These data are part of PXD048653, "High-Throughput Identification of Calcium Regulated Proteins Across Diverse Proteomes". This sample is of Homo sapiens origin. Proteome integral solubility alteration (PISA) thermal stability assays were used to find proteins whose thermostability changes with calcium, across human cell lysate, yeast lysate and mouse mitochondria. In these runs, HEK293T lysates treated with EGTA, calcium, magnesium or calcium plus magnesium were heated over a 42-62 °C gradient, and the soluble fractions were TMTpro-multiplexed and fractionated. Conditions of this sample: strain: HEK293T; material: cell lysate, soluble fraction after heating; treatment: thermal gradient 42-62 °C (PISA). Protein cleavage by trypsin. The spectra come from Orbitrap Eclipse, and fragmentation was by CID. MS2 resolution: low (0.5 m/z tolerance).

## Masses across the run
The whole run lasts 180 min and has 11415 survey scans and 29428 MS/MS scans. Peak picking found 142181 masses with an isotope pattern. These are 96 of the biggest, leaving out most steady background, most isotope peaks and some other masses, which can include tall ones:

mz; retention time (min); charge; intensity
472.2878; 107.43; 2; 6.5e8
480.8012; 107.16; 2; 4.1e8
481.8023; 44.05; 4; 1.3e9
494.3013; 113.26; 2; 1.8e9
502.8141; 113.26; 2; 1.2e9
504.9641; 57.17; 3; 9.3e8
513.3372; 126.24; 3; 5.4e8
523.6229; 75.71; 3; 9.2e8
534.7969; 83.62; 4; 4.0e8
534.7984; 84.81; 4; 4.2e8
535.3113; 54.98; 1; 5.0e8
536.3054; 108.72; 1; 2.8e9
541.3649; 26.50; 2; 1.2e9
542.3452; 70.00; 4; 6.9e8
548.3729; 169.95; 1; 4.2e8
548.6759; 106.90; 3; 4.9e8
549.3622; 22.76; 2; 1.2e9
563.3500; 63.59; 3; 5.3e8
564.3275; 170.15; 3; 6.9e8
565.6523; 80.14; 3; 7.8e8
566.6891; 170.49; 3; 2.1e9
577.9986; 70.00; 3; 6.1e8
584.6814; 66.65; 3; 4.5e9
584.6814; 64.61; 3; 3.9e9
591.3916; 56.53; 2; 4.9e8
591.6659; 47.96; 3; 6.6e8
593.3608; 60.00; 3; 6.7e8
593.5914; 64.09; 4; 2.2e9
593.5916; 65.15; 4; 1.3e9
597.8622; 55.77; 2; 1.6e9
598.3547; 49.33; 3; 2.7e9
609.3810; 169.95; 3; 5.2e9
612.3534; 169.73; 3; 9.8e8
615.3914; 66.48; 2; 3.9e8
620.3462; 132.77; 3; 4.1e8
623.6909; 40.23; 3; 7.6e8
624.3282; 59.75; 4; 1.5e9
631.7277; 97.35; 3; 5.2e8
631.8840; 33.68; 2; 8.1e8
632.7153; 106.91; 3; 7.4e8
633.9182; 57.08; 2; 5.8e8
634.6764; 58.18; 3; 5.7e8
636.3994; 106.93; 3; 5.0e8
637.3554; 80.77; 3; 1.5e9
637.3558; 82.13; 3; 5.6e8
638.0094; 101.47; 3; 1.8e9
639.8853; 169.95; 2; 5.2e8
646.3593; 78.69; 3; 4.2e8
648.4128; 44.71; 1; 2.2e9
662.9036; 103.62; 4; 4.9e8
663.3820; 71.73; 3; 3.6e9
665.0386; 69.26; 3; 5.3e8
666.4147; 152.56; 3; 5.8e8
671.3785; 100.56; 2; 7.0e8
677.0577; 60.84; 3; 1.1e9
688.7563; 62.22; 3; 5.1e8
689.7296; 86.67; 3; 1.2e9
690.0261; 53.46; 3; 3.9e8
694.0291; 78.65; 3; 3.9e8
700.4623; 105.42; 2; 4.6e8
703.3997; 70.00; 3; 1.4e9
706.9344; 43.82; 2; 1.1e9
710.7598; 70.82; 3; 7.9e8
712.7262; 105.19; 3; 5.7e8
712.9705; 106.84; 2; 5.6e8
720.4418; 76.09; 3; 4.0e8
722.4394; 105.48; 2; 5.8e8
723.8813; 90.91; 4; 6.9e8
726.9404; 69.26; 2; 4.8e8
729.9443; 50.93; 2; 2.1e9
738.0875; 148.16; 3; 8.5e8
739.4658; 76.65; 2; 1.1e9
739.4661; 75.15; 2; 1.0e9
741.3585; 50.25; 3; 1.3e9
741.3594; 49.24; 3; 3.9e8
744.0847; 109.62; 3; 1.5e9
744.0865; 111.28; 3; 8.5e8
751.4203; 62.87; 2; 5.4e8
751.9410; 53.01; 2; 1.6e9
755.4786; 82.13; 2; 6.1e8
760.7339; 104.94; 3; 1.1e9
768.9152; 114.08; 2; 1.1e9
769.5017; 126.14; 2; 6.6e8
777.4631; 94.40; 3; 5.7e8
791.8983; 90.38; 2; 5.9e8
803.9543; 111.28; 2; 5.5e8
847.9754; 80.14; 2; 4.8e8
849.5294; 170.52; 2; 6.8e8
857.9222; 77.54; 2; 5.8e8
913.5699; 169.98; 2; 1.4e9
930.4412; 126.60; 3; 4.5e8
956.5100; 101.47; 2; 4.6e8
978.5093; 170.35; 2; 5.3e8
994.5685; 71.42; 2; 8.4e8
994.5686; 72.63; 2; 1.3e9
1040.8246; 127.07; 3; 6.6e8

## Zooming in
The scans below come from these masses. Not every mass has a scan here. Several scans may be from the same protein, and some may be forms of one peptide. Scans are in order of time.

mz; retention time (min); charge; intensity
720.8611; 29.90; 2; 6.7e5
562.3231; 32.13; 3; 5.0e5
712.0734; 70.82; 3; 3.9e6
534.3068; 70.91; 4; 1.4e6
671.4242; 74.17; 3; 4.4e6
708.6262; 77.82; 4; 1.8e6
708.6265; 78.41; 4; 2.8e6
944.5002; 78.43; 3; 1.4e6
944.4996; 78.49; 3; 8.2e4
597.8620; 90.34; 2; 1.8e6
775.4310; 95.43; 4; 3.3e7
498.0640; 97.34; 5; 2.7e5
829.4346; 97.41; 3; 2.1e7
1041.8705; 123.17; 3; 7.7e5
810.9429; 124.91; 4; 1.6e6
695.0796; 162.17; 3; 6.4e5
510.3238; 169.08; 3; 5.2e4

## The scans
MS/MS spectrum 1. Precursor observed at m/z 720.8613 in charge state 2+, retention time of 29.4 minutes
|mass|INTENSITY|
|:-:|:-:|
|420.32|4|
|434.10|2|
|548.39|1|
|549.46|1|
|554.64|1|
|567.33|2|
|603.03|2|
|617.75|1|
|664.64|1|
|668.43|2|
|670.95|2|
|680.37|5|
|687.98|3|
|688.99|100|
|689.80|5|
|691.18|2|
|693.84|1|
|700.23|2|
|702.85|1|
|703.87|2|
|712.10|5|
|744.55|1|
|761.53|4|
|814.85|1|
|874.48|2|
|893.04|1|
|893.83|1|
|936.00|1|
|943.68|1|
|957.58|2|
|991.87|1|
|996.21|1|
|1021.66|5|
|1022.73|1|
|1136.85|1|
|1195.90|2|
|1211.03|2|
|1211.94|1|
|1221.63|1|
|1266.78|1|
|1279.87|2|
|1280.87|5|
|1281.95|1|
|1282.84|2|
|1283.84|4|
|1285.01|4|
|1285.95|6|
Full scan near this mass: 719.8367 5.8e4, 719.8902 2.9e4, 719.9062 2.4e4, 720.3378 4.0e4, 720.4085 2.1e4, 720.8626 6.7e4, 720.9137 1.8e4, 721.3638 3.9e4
Matches:
- (tmtpro)-DM(ox)IPTEMQR	strong, 90%
Source protein: Rho guanine nucleotide exchange factor 1 (ARHGEF1, Q92888)
Peak annotations: y6 = 761.53; y8 = 1021.66; b1 = 420.32; b3 = 680.37; p-H2O^2 = 712.10; y8+i = 1022.73

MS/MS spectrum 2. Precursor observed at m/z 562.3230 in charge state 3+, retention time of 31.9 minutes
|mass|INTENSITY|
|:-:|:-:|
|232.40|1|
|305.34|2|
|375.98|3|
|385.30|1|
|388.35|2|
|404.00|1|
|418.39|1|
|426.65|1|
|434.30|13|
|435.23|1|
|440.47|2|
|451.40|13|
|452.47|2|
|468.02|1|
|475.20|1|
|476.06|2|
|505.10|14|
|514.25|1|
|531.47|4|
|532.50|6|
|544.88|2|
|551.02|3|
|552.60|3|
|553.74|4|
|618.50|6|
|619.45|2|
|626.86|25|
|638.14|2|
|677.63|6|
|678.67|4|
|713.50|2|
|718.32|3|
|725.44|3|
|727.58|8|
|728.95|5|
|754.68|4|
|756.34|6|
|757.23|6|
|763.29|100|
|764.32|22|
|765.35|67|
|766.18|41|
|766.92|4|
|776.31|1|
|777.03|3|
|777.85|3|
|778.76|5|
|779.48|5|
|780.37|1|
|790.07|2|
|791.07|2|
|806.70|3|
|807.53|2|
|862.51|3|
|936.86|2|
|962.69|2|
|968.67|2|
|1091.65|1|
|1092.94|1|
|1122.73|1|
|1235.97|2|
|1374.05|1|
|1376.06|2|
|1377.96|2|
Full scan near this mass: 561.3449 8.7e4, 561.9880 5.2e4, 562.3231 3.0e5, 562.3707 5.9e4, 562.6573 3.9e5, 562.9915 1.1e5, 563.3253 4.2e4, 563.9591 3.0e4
Matches:
- (tmtpro)-EC(cam)REEILK(tmtpro)	strong, 85%
- (tmtpro)-EC(cam)REELLK(tmtpro)	very weak, 5%
Mass alone cannot separate the I and L versions.
Source protein: DNA-dependent protein kinase catalytic subunit (PRKDC, P78527) (or a close relative)
Peak annotations for the first candidate: y1 = 451.40; y3 = 677.63; y4 = 806.70; b1 = 434.30; b3^2 = 375.98; b5^2 = 505.10; b4-NH3 = 862.51; b6-H2O^2 = 552.60; b1+i = 435.23; y1+i = 452.47; y4+i = 807.53

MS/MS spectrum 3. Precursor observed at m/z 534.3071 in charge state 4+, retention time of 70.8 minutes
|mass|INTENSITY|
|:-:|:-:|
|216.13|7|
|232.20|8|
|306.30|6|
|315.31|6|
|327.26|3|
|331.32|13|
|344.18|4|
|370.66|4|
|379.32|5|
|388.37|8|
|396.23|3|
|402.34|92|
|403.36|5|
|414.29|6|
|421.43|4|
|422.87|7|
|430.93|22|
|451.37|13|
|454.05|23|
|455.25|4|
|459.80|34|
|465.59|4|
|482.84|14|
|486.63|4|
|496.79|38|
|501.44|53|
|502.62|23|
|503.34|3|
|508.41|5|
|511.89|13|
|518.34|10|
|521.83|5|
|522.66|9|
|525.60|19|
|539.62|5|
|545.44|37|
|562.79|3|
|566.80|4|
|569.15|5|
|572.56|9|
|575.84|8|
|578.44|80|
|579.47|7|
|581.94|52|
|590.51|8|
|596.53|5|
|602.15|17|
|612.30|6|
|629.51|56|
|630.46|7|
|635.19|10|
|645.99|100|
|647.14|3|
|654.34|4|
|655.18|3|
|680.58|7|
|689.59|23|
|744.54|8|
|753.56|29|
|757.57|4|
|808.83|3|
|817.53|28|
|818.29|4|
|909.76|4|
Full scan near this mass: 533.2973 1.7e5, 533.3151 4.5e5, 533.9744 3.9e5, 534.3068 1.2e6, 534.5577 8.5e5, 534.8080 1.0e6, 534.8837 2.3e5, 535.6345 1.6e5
Matches:
- (tmtpro)-RFVQEVVQSQQVAVGR	very strong, 99%
Source protein: Rho guanine nucleotide exchange factor 1 (ARHGEF1, Q92888)
Peak annotations: y2 = 232.20; y3 = 331.32; y4 = 402.34; y5 = 501.44; y6 = 629.51; y7 = 757.57; y8^2 = 422.87; b5^2 = 482.84; b7^2 = 581.94; b8^2 = 645.99; b10^2 = 753.56; b2-H2O = 590.51; b10-H2O^2 = 744.54; b9^2 or b3-H2O = 689.59; b11^2 or b4-H2O = 817.53; y4+i = 403.36; y5+i = 502.62; y6+i = 630.46

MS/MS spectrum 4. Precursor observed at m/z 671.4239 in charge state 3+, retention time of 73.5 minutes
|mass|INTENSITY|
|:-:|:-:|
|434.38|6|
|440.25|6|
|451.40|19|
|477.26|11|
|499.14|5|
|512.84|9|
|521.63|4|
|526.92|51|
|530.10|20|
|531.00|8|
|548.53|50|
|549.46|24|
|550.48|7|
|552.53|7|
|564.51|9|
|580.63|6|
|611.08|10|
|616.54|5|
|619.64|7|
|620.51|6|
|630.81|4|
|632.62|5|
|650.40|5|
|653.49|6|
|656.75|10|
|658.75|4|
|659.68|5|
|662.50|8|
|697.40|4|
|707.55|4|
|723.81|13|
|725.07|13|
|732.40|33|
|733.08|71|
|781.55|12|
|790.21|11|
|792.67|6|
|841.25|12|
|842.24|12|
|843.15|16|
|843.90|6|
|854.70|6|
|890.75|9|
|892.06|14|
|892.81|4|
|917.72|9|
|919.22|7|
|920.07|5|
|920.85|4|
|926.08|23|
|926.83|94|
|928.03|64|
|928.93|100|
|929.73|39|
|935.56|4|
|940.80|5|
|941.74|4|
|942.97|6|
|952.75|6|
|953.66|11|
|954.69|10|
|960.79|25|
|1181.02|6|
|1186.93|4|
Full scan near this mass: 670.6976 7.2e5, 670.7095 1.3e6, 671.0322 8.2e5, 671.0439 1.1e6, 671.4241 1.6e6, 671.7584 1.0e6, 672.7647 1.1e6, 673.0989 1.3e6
Matches:
- (tmtpro)-ESK(tmtpro)VPADLLK(tmtpro)	very strong, 99%
Source protein: DNA-dependent protein kinase catalytic subunit (PRKDC, P78527)
Peak annotations: y1 = 451.40; y2 = 564.51; y4 = 792.67; y6 = 960.79; y9^2 = 790.21; b3 = 953.66; b3^2 = 477.26; b4^2 = 526.92; b6^2 = 611.08; b8^2 = 725.07; b3-H2O = 935.56

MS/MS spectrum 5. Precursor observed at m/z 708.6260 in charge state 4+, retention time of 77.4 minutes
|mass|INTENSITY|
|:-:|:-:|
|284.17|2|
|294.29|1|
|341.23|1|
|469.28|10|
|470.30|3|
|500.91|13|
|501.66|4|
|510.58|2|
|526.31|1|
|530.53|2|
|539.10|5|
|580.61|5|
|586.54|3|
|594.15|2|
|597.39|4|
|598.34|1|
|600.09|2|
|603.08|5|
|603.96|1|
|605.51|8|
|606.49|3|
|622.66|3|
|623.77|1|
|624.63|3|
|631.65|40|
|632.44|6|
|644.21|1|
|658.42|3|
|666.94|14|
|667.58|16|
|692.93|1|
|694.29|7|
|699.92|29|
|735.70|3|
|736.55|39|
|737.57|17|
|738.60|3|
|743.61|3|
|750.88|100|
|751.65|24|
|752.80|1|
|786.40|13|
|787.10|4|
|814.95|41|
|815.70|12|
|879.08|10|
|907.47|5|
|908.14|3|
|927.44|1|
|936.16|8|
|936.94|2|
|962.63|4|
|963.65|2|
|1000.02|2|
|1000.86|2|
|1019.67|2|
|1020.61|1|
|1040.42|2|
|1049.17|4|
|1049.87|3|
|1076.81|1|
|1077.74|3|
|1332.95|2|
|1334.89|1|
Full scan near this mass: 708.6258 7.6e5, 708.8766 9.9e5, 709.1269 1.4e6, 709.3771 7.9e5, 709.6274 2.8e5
Matches:
- (tmtpro)-ATQMPEGGQGAPPMYQLYK(tmtpro)R	strong, 90%
Source protein: DNA-dependent protein kinase catalytic subunit (PRKDC, P78527)
Peak annotations: y9^2 = 750.88; y10^2 = 786.40; y11^2 = 814.95; y13^2 = 907.47; b3 = 605.51; b4 = 736.55; b6 = 962.63; b10^2 = 631.65; b11^2 = 666.94; b5-H2O = 815.70; b10-H2O^2 = 622.66; b3+i = 606.49; b4+i = 737.57; b6+i = 963.65

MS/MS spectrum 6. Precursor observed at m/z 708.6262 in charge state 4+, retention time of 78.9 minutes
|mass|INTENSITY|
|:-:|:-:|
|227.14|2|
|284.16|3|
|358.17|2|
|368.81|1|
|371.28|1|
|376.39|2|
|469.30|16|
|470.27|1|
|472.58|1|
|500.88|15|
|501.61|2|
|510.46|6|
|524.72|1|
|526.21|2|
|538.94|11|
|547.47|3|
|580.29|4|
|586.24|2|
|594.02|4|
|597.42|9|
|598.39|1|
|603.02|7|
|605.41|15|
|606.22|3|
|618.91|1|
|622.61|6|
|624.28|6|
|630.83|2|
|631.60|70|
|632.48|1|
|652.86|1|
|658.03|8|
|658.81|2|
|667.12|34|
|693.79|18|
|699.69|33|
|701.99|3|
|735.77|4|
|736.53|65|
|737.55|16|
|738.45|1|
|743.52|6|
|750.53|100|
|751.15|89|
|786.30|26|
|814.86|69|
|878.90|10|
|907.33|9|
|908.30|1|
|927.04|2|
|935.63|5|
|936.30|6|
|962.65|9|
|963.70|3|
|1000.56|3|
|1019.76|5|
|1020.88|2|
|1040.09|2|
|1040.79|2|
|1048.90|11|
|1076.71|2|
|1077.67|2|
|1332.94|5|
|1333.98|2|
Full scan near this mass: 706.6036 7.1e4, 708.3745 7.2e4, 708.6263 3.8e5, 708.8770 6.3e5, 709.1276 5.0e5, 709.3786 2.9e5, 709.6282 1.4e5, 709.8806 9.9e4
Same precursor as scan 5, but 2 min later. Shared peaks include that scan's b4, b6, b10^2, b11^2, y9^2, y10^2, y11^2 and y13^2.
Matches:
- (tmtpro)-ATQMPEGGQGAPPMYQLYK(tmtpro)R	very strong, 99%
Source protein: DNA-dependent protein kinase catalytic subunit (PRKDC, P78527)
Peak annotations: y8^2 = 701.99; y9^2 = 750.53; y10^2 = 786.30; y11^2 = 814.86; y12^2 = 878.90; y13^2 = 907.33; y14^2 = 935.63; y14^3 = 624.28; y16^2 = 1048.90; y16^3 = 699.69; b1 = 376.39; b3 = 605.41; b4 = 736.53; b6 = 962.65; b7 = 1019.76; b8^2 = 538.94; b10^2 = 631.60; b11 = 1332.94; b11^2 = 667.12; b10-H2O^2 = 622.61; b11-H2O^2 = 658.03; b3+i = 606.22; b4+i = 737.55; b6+i = 963.70; b7+i = 1020.88; b11+i = 1333.98

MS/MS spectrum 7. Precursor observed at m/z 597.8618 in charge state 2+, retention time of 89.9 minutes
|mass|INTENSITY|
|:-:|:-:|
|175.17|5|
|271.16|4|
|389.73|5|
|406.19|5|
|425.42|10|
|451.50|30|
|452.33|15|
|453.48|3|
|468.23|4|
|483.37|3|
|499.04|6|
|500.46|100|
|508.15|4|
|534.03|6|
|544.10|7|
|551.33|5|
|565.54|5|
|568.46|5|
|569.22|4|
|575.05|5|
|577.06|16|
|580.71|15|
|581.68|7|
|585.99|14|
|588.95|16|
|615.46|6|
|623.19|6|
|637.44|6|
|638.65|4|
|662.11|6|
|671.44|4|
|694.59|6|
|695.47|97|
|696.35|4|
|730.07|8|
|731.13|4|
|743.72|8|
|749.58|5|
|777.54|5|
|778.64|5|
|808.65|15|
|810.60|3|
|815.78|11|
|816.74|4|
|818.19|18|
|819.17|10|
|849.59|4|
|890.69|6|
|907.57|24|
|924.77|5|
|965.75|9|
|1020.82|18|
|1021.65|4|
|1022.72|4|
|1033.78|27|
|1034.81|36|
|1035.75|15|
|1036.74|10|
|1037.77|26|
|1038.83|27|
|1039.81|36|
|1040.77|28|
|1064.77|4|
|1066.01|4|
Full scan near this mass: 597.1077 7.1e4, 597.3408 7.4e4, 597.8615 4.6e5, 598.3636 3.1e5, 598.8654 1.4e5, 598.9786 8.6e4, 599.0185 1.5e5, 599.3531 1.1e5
Matches:
- (tmtpro)-FQDLVLR	very strong, 99%
Source protein: Dual specificity tyrosine-phosphorylation-regulated kinase 1B (DYRK1B, Q9Y463)
Peak annotations: y1 = 175.17; y4 = 500.46; y5 = 615.46; y6 = 743.72; b2 = 580.71; b3 = 695.47; b4 = 808.65; b5 = 907.57; b6 = 1020.82; y4-NH3 = 483.37; b5-NH3 = 890.69; p-H2O^2 = 588.95; b2+i = 581.68; b3+i = 696.35; b6+i = 1021.65

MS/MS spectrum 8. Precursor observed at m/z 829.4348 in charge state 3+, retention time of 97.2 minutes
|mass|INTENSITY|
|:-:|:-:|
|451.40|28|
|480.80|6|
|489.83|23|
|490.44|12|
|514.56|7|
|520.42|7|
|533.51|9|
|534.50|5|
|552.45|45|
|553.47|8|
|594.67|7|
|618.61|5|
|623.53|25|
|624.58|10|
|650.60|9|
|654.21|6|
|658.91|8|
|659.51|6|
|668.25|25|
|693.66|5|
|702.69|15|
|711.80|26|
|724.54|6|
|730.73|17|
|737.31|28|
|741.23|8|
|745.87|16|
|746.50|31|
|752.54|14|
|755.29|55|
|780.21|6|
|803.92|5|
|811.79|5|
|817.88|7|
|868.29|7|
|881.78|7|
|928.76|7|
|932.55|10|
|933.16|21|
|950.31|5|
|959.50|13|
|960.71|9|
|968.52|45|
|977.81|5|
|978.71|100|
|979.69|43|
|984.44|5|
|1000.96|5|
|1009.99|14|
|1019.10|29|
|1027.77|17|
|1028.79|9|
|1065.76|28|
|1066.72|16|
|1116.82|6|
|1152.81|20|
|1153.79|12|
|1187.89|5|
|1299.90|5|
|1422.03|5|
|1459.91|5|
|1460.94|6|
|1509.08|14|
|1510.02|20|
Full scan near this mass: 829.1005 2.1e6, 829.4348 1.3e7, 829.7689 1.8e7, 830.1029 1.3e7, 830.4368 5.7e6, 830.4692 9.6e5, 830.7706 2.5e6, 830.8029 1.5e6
Matches:
- SK(tmtpro)GFGFVC(cam)FSSPEEATK(tmtpro)	very strong, 99%
Source protein: Polyadenylate-binding protein 1 (PABPC1, P11940) (or a close relative)
Peak annotations: y1 = 451.40; y2 = 552.45; y3 = 623.53; y4 = 752.54; y5 = 881.78; y6 = 978.71; y6^2 = 489.83; y7 = 1065.76; y7^2 = 533.51; y8 = 1152.81; y9 = 1299.90; y9^2 = 650.60; y10 = 1459.91; y10^2 = 730.73; y11^2 = 780.21; b2 = 520.42; b4 = 724.54; b6 = 928.76; b7 = 1027.77; b7^2 = 514.56; b8 = 1187.89; b8^2 = 594.67; b9^2 = 668.25; b10^2 = 711.80; b11^2 = 755.29; b13^2 = 868.29; b14^2 = 932.55; b10-H2O^2 = 702.69; y2+i = 553.47; y3+i = 624.58; y6+i = 979.69; b7+i = 1028.79; y7+i = 1066.72; y8+i = 1153.79

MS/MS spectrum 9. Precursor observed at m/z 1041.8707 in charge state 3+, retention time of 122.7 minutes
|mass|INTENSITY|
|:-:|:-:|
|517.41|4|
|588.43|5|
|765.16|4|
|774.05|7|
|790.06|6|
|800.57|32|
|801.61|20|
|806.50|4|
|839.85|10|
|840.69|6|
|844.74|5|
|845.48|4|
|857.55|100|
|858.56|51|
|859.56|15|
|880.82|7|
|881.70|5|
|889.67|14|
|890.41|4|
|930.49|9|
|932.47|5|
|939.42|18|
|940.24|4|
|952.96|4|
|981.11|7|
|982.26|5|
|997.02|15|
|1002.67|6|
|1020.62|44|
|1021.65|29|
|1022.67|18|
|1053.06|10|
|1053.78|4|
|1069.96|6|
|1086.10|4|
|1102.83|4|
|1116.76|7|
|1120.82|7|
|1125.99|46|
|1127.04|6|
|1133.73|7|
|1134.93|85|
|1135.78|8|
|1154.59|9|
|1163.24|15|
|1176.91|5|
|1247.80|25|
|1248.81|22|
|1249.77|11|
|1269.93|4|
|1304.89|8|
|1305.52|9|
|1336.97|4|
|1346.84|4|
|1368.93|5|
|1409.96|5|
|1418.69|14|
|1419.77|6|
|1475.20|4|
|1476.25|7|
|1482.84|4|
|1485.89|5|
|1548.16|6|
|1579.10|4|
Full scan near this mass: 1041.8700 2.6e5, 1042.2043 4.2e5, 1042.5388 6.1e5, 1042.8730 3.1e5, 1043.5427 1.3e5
Matches:
- EK(tmtpro)ITAQSIEELC(cam)AVNLYGPDAQVDR	very strong, 99%
Source protein: DNA-dependent protein kinase catalytic subunit (PRKDC, P78527)
Peak annotations: y4 = 517.41; y5 = 588.43; y7 = 800.57; y8 = 857.55; y9 = 1020.62; y10 = 1133.73; y11 = 1247.80; y12 = 1346.84; b9 = 1304.89; b11^2 = 774.05; b13^2 = 889.67; b14^2 = 939.42; b16^2 = 1053.06; y9-H2O = 1002.67; y7+i = 801.61; y8+i = 858.56; y9+i = 1021.65; y11+i = 1248.81

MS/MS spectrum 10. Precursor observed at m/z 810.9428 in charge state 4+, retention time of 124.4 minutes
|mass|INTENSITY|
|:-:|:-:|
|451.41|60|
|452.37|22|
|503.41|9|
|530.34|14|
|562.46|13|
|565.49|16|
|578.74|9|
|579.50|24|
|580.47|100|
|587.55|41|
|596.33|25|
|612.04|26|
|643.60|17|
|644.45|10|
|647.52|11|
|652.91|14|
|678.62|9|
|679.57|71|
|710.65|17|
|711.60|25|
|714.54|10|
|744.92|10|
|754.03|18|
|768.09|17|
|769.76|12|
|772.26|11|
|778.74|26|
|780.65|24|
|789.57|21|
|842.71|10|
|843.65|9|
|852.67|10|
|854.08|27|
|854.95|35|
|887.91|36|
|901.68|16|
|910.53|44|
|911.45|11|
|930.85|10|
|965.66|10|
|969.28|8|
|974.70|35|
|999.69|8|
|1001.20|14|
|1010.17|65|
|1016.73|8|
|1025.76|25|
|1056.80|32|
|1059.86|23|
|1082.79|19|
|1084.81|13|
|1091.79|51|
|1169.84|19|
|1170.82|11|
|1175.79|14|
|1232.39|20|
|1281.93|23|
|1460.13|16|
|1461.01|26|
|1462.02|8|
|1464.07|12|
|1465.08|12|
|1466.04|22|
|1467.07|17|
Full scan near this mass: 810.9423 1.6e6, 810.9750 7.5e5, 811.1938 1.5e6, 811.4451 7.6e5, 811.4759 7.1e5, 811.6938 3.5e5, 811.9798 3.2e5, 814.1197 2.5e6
Matches:
- K(tmtpro)EEENASVIDSAELQAYPALVVEK(tmtpro)	strong, 90%
- (tmtpro)-KEEENASVIDSAELQAYPALVVEK(tmtpro)	very weak, 10%
The peaks do not settle the modification site.
Source protein: DNA-dependent protein kinase catalytic subunit (PRKDC, P78527)
Peak annotations for the first candidate: y1 = 451.41; y2 = 580.47; y3 = 679.57; y4 = 778.74; y7 = 1059.86; y8^2 = 612.04; y9^2 = 647.52; y10^2 = 711.60; y11^2 = 768.09; y15^2 = 969.28; y16^2 = 1025.76; b2 = 562.46; b6^2 = 503.41; b9^2 = 652.91; b10^2 = 710.65; b11^2 = 754.03; b12^2 = 789.57; b13^2 = 854.08; b14^2 = 910.53; b15^2 = 974.70; b16^2 = 1010.17; b17^2 = 1091.79; b19^2 = 1175.79; b20^2 = 1232.39; b21^2 = 1281.93; b12-H2O^2 = 780.65; b14-H2O^2 = 901.68; b15-H2O^2 = 965.66; b16-H2O^2 = 1001.20; b17-H2O^2 = 1082.79; y1+i = 452.37

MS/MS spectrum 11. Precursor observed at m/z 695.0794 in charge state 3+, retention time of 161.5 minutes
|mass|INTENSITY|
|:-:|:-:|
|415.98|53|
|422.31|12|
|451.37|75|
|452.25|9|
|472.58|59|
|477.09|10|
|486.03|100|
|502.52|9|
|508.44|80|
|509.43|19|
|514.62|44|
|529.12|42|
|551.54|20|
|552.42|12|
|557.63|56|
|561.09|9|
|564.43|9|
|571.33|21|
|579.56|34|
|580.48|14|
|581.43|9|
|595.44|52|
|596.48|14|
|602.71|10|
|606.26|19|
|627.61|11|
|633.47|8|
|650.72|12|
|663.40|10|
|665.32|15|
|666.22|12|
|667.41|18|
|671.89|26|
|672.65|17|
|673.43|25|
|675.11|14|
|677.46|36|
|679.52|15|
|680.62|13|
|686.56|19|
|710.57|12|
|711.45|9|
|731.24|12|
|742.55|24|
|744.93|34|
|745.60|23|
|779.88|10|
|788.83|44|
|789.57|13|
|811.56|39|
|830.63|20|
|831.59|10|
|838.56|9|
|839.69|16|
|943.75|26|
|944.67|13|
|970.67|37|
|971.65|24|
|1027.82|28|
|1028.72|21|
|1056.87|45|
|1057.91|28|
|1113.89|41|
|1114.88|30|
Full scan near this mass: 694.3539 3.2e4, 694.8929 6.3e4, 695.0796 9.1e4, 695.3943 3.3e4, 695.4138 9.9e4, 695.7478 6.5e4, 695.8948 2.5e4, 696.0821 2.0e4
Matches:
- (tmtpro)-GQIQVILGPMFSGK(tmtpro)	very strong, 99%
Source protein: Thymidine kinase, cytosolic (TK1, P04183)
Peak annotations: y1 = 451.37; y2 = 508.44; y3 = 595.44; y4 = 742.55; y6 = 970.67; y6^2 = 486.03; y7 = 1027.82; y7^2 = 514.62; y9^2 = 627.61; b5 = 830.63; b6 = 943.75; b7 = 1056.87; b7^2 = 529.12; b8 = 1113.89; b8^2 = 557.63; b9^2 = 606.26; b11^2 = 744.93; b12^2 = 788.83; y1+i = 452.25; y2+i = 509.43; y3+i = 596.48; b5+i = 831.59; b6+i = 944.67; y6+i = 971.65; y7+i = 1028.72; b7+i = 1057.91; b8+i = 1114.88

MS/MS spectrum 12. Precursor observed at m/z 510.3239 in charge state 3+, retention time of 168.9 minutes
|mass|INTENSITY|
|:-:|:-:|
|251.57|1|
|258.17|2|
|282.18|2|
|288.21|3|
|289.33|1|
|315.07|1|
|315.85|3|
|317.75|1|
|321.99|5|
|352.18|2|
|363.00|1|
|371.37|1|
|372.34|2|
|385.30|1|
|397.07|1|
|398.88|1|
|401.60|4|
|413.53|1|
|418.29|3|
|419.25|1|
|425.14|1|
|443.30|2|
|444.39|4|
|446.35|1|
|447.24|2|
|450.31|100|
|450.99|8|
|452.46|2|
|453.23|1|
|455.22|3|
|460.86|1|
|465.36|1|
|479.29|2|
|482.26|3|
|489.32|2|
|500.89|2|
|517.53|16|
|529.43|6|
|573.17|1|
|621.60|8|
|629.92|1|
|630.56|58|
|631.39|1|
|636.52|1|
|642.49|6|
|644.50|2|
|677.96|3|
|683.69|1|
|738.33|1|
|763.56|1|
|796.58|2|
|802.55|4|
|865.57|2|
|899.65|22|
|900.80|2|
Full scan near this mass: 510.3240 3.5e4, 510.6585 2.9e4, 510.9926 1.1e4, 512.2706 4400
Matches:
- (tmtpro)-LVLPC(cam)LQLLR	very strong, 99%
Source protein: Cytosolic carboxypeptidase 1 (AGTPBP1, Q9UPW5)
Peak annotations: y2 = 288.21; y4 = 529.43; y5 = 642.49; y5^2 = 321.99; y6 = 802.55; y7 = 899.65; y7^2 = 450.31; b1 = 418.29; b2 = 517.53; b3 = 630.56; b5^2 = 444.39; b6^2 = 500.89; b8^2 = 621.60; b9^2 = 677.96; b1+i = 419.25; b3+i = 631.39; y7+i = 900.80

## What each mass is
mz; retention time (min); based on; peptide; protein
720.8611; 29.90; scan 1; (tmtpro)-DM(ox)IPTEMQR; ARHGEF1
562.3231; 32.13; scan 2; (tmtpro)-EC(cam)REEILK(tmtpro); PRKDC (or a close relative)
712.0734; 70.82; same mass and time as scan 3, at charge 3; (tmtpro)-RFVQEVVQSQQVAVGR; ARHGEF1
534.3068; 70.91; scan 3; (tmtpro)-RFVQEVVQSQQVAVGR; ARHGEF1
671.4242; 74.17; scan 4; (tmtpro)-ESK(tmtpro)VPADLLK(tmtpro); PRKDC
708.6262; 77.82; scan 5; (tmtpro)-ATQMPEGGQGAPPMYQLYK(tmtpro)R; PRKDC
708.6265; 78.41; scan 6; (tmtpro)-ATQMPEGGQGAPPMYQLYK(tmtpro)R; PRKDC
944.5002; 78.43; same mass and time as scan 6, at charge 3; (tmtpro)-ATQMPEGGQGAPPMYQLYK(tmtpro)R; PRKDC
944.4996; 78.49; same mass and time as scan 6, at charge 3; (tmtpro)-ATQMPEGGQGAPPMYQLYK(tmtpro)R; PRKDC
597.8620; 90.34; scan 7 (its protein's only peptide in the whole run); (tmtpro)-FQDLVLR; DYRK1B (rests on one peptide)
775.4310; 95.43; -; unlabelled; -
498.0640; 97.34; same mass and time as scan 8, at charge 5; SK(tmtpro)GFGFVC(cam)FSSPEEATK(tmtpro); PABPC1 (or a close relative)
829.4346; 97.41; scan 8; SK(tmtpro)GFGFVC(cam)FSSPEEATK(tmtpro); PABPC1 (or a close relative)
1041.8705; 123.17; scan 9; EK(tmtpro)ITAQSIEELC(cam)AVNLYGPDAQVDR; PRKDC
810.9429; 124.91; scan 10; K(tmtpro)EEENASVIDSAELQAYPALVVEK(tmtpro) (site uncertain); PRKDC
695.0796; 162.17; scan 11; (tmtpro)-GQIQVILGPMFSGK(tmtpro); TK1
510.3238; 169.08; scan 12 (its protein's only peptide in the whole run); (tmtpro)-LVLPC(cam)LQLLR; AGTPBP1 (rests on one peptide)

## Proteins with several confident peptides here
- Scans 1 and 3: 2 peptides of Rho guanine nucleotide exchange factor 1 (ARHGEF1, Q92888). These scans cover residues 137-152 and 556-564 of its 912 residues.
- Scans 2, 4, 5, 6, 9 and 10: 5 peptides of DNA-dependent protein kinase catalytic subunit (PRKDC, P78527). These scans cover residues 80-87, 945-964, 1421-1445, 3426-3449 and 3875-3884 of its 4128 residues. 1 of the peptides could also come from a close relative.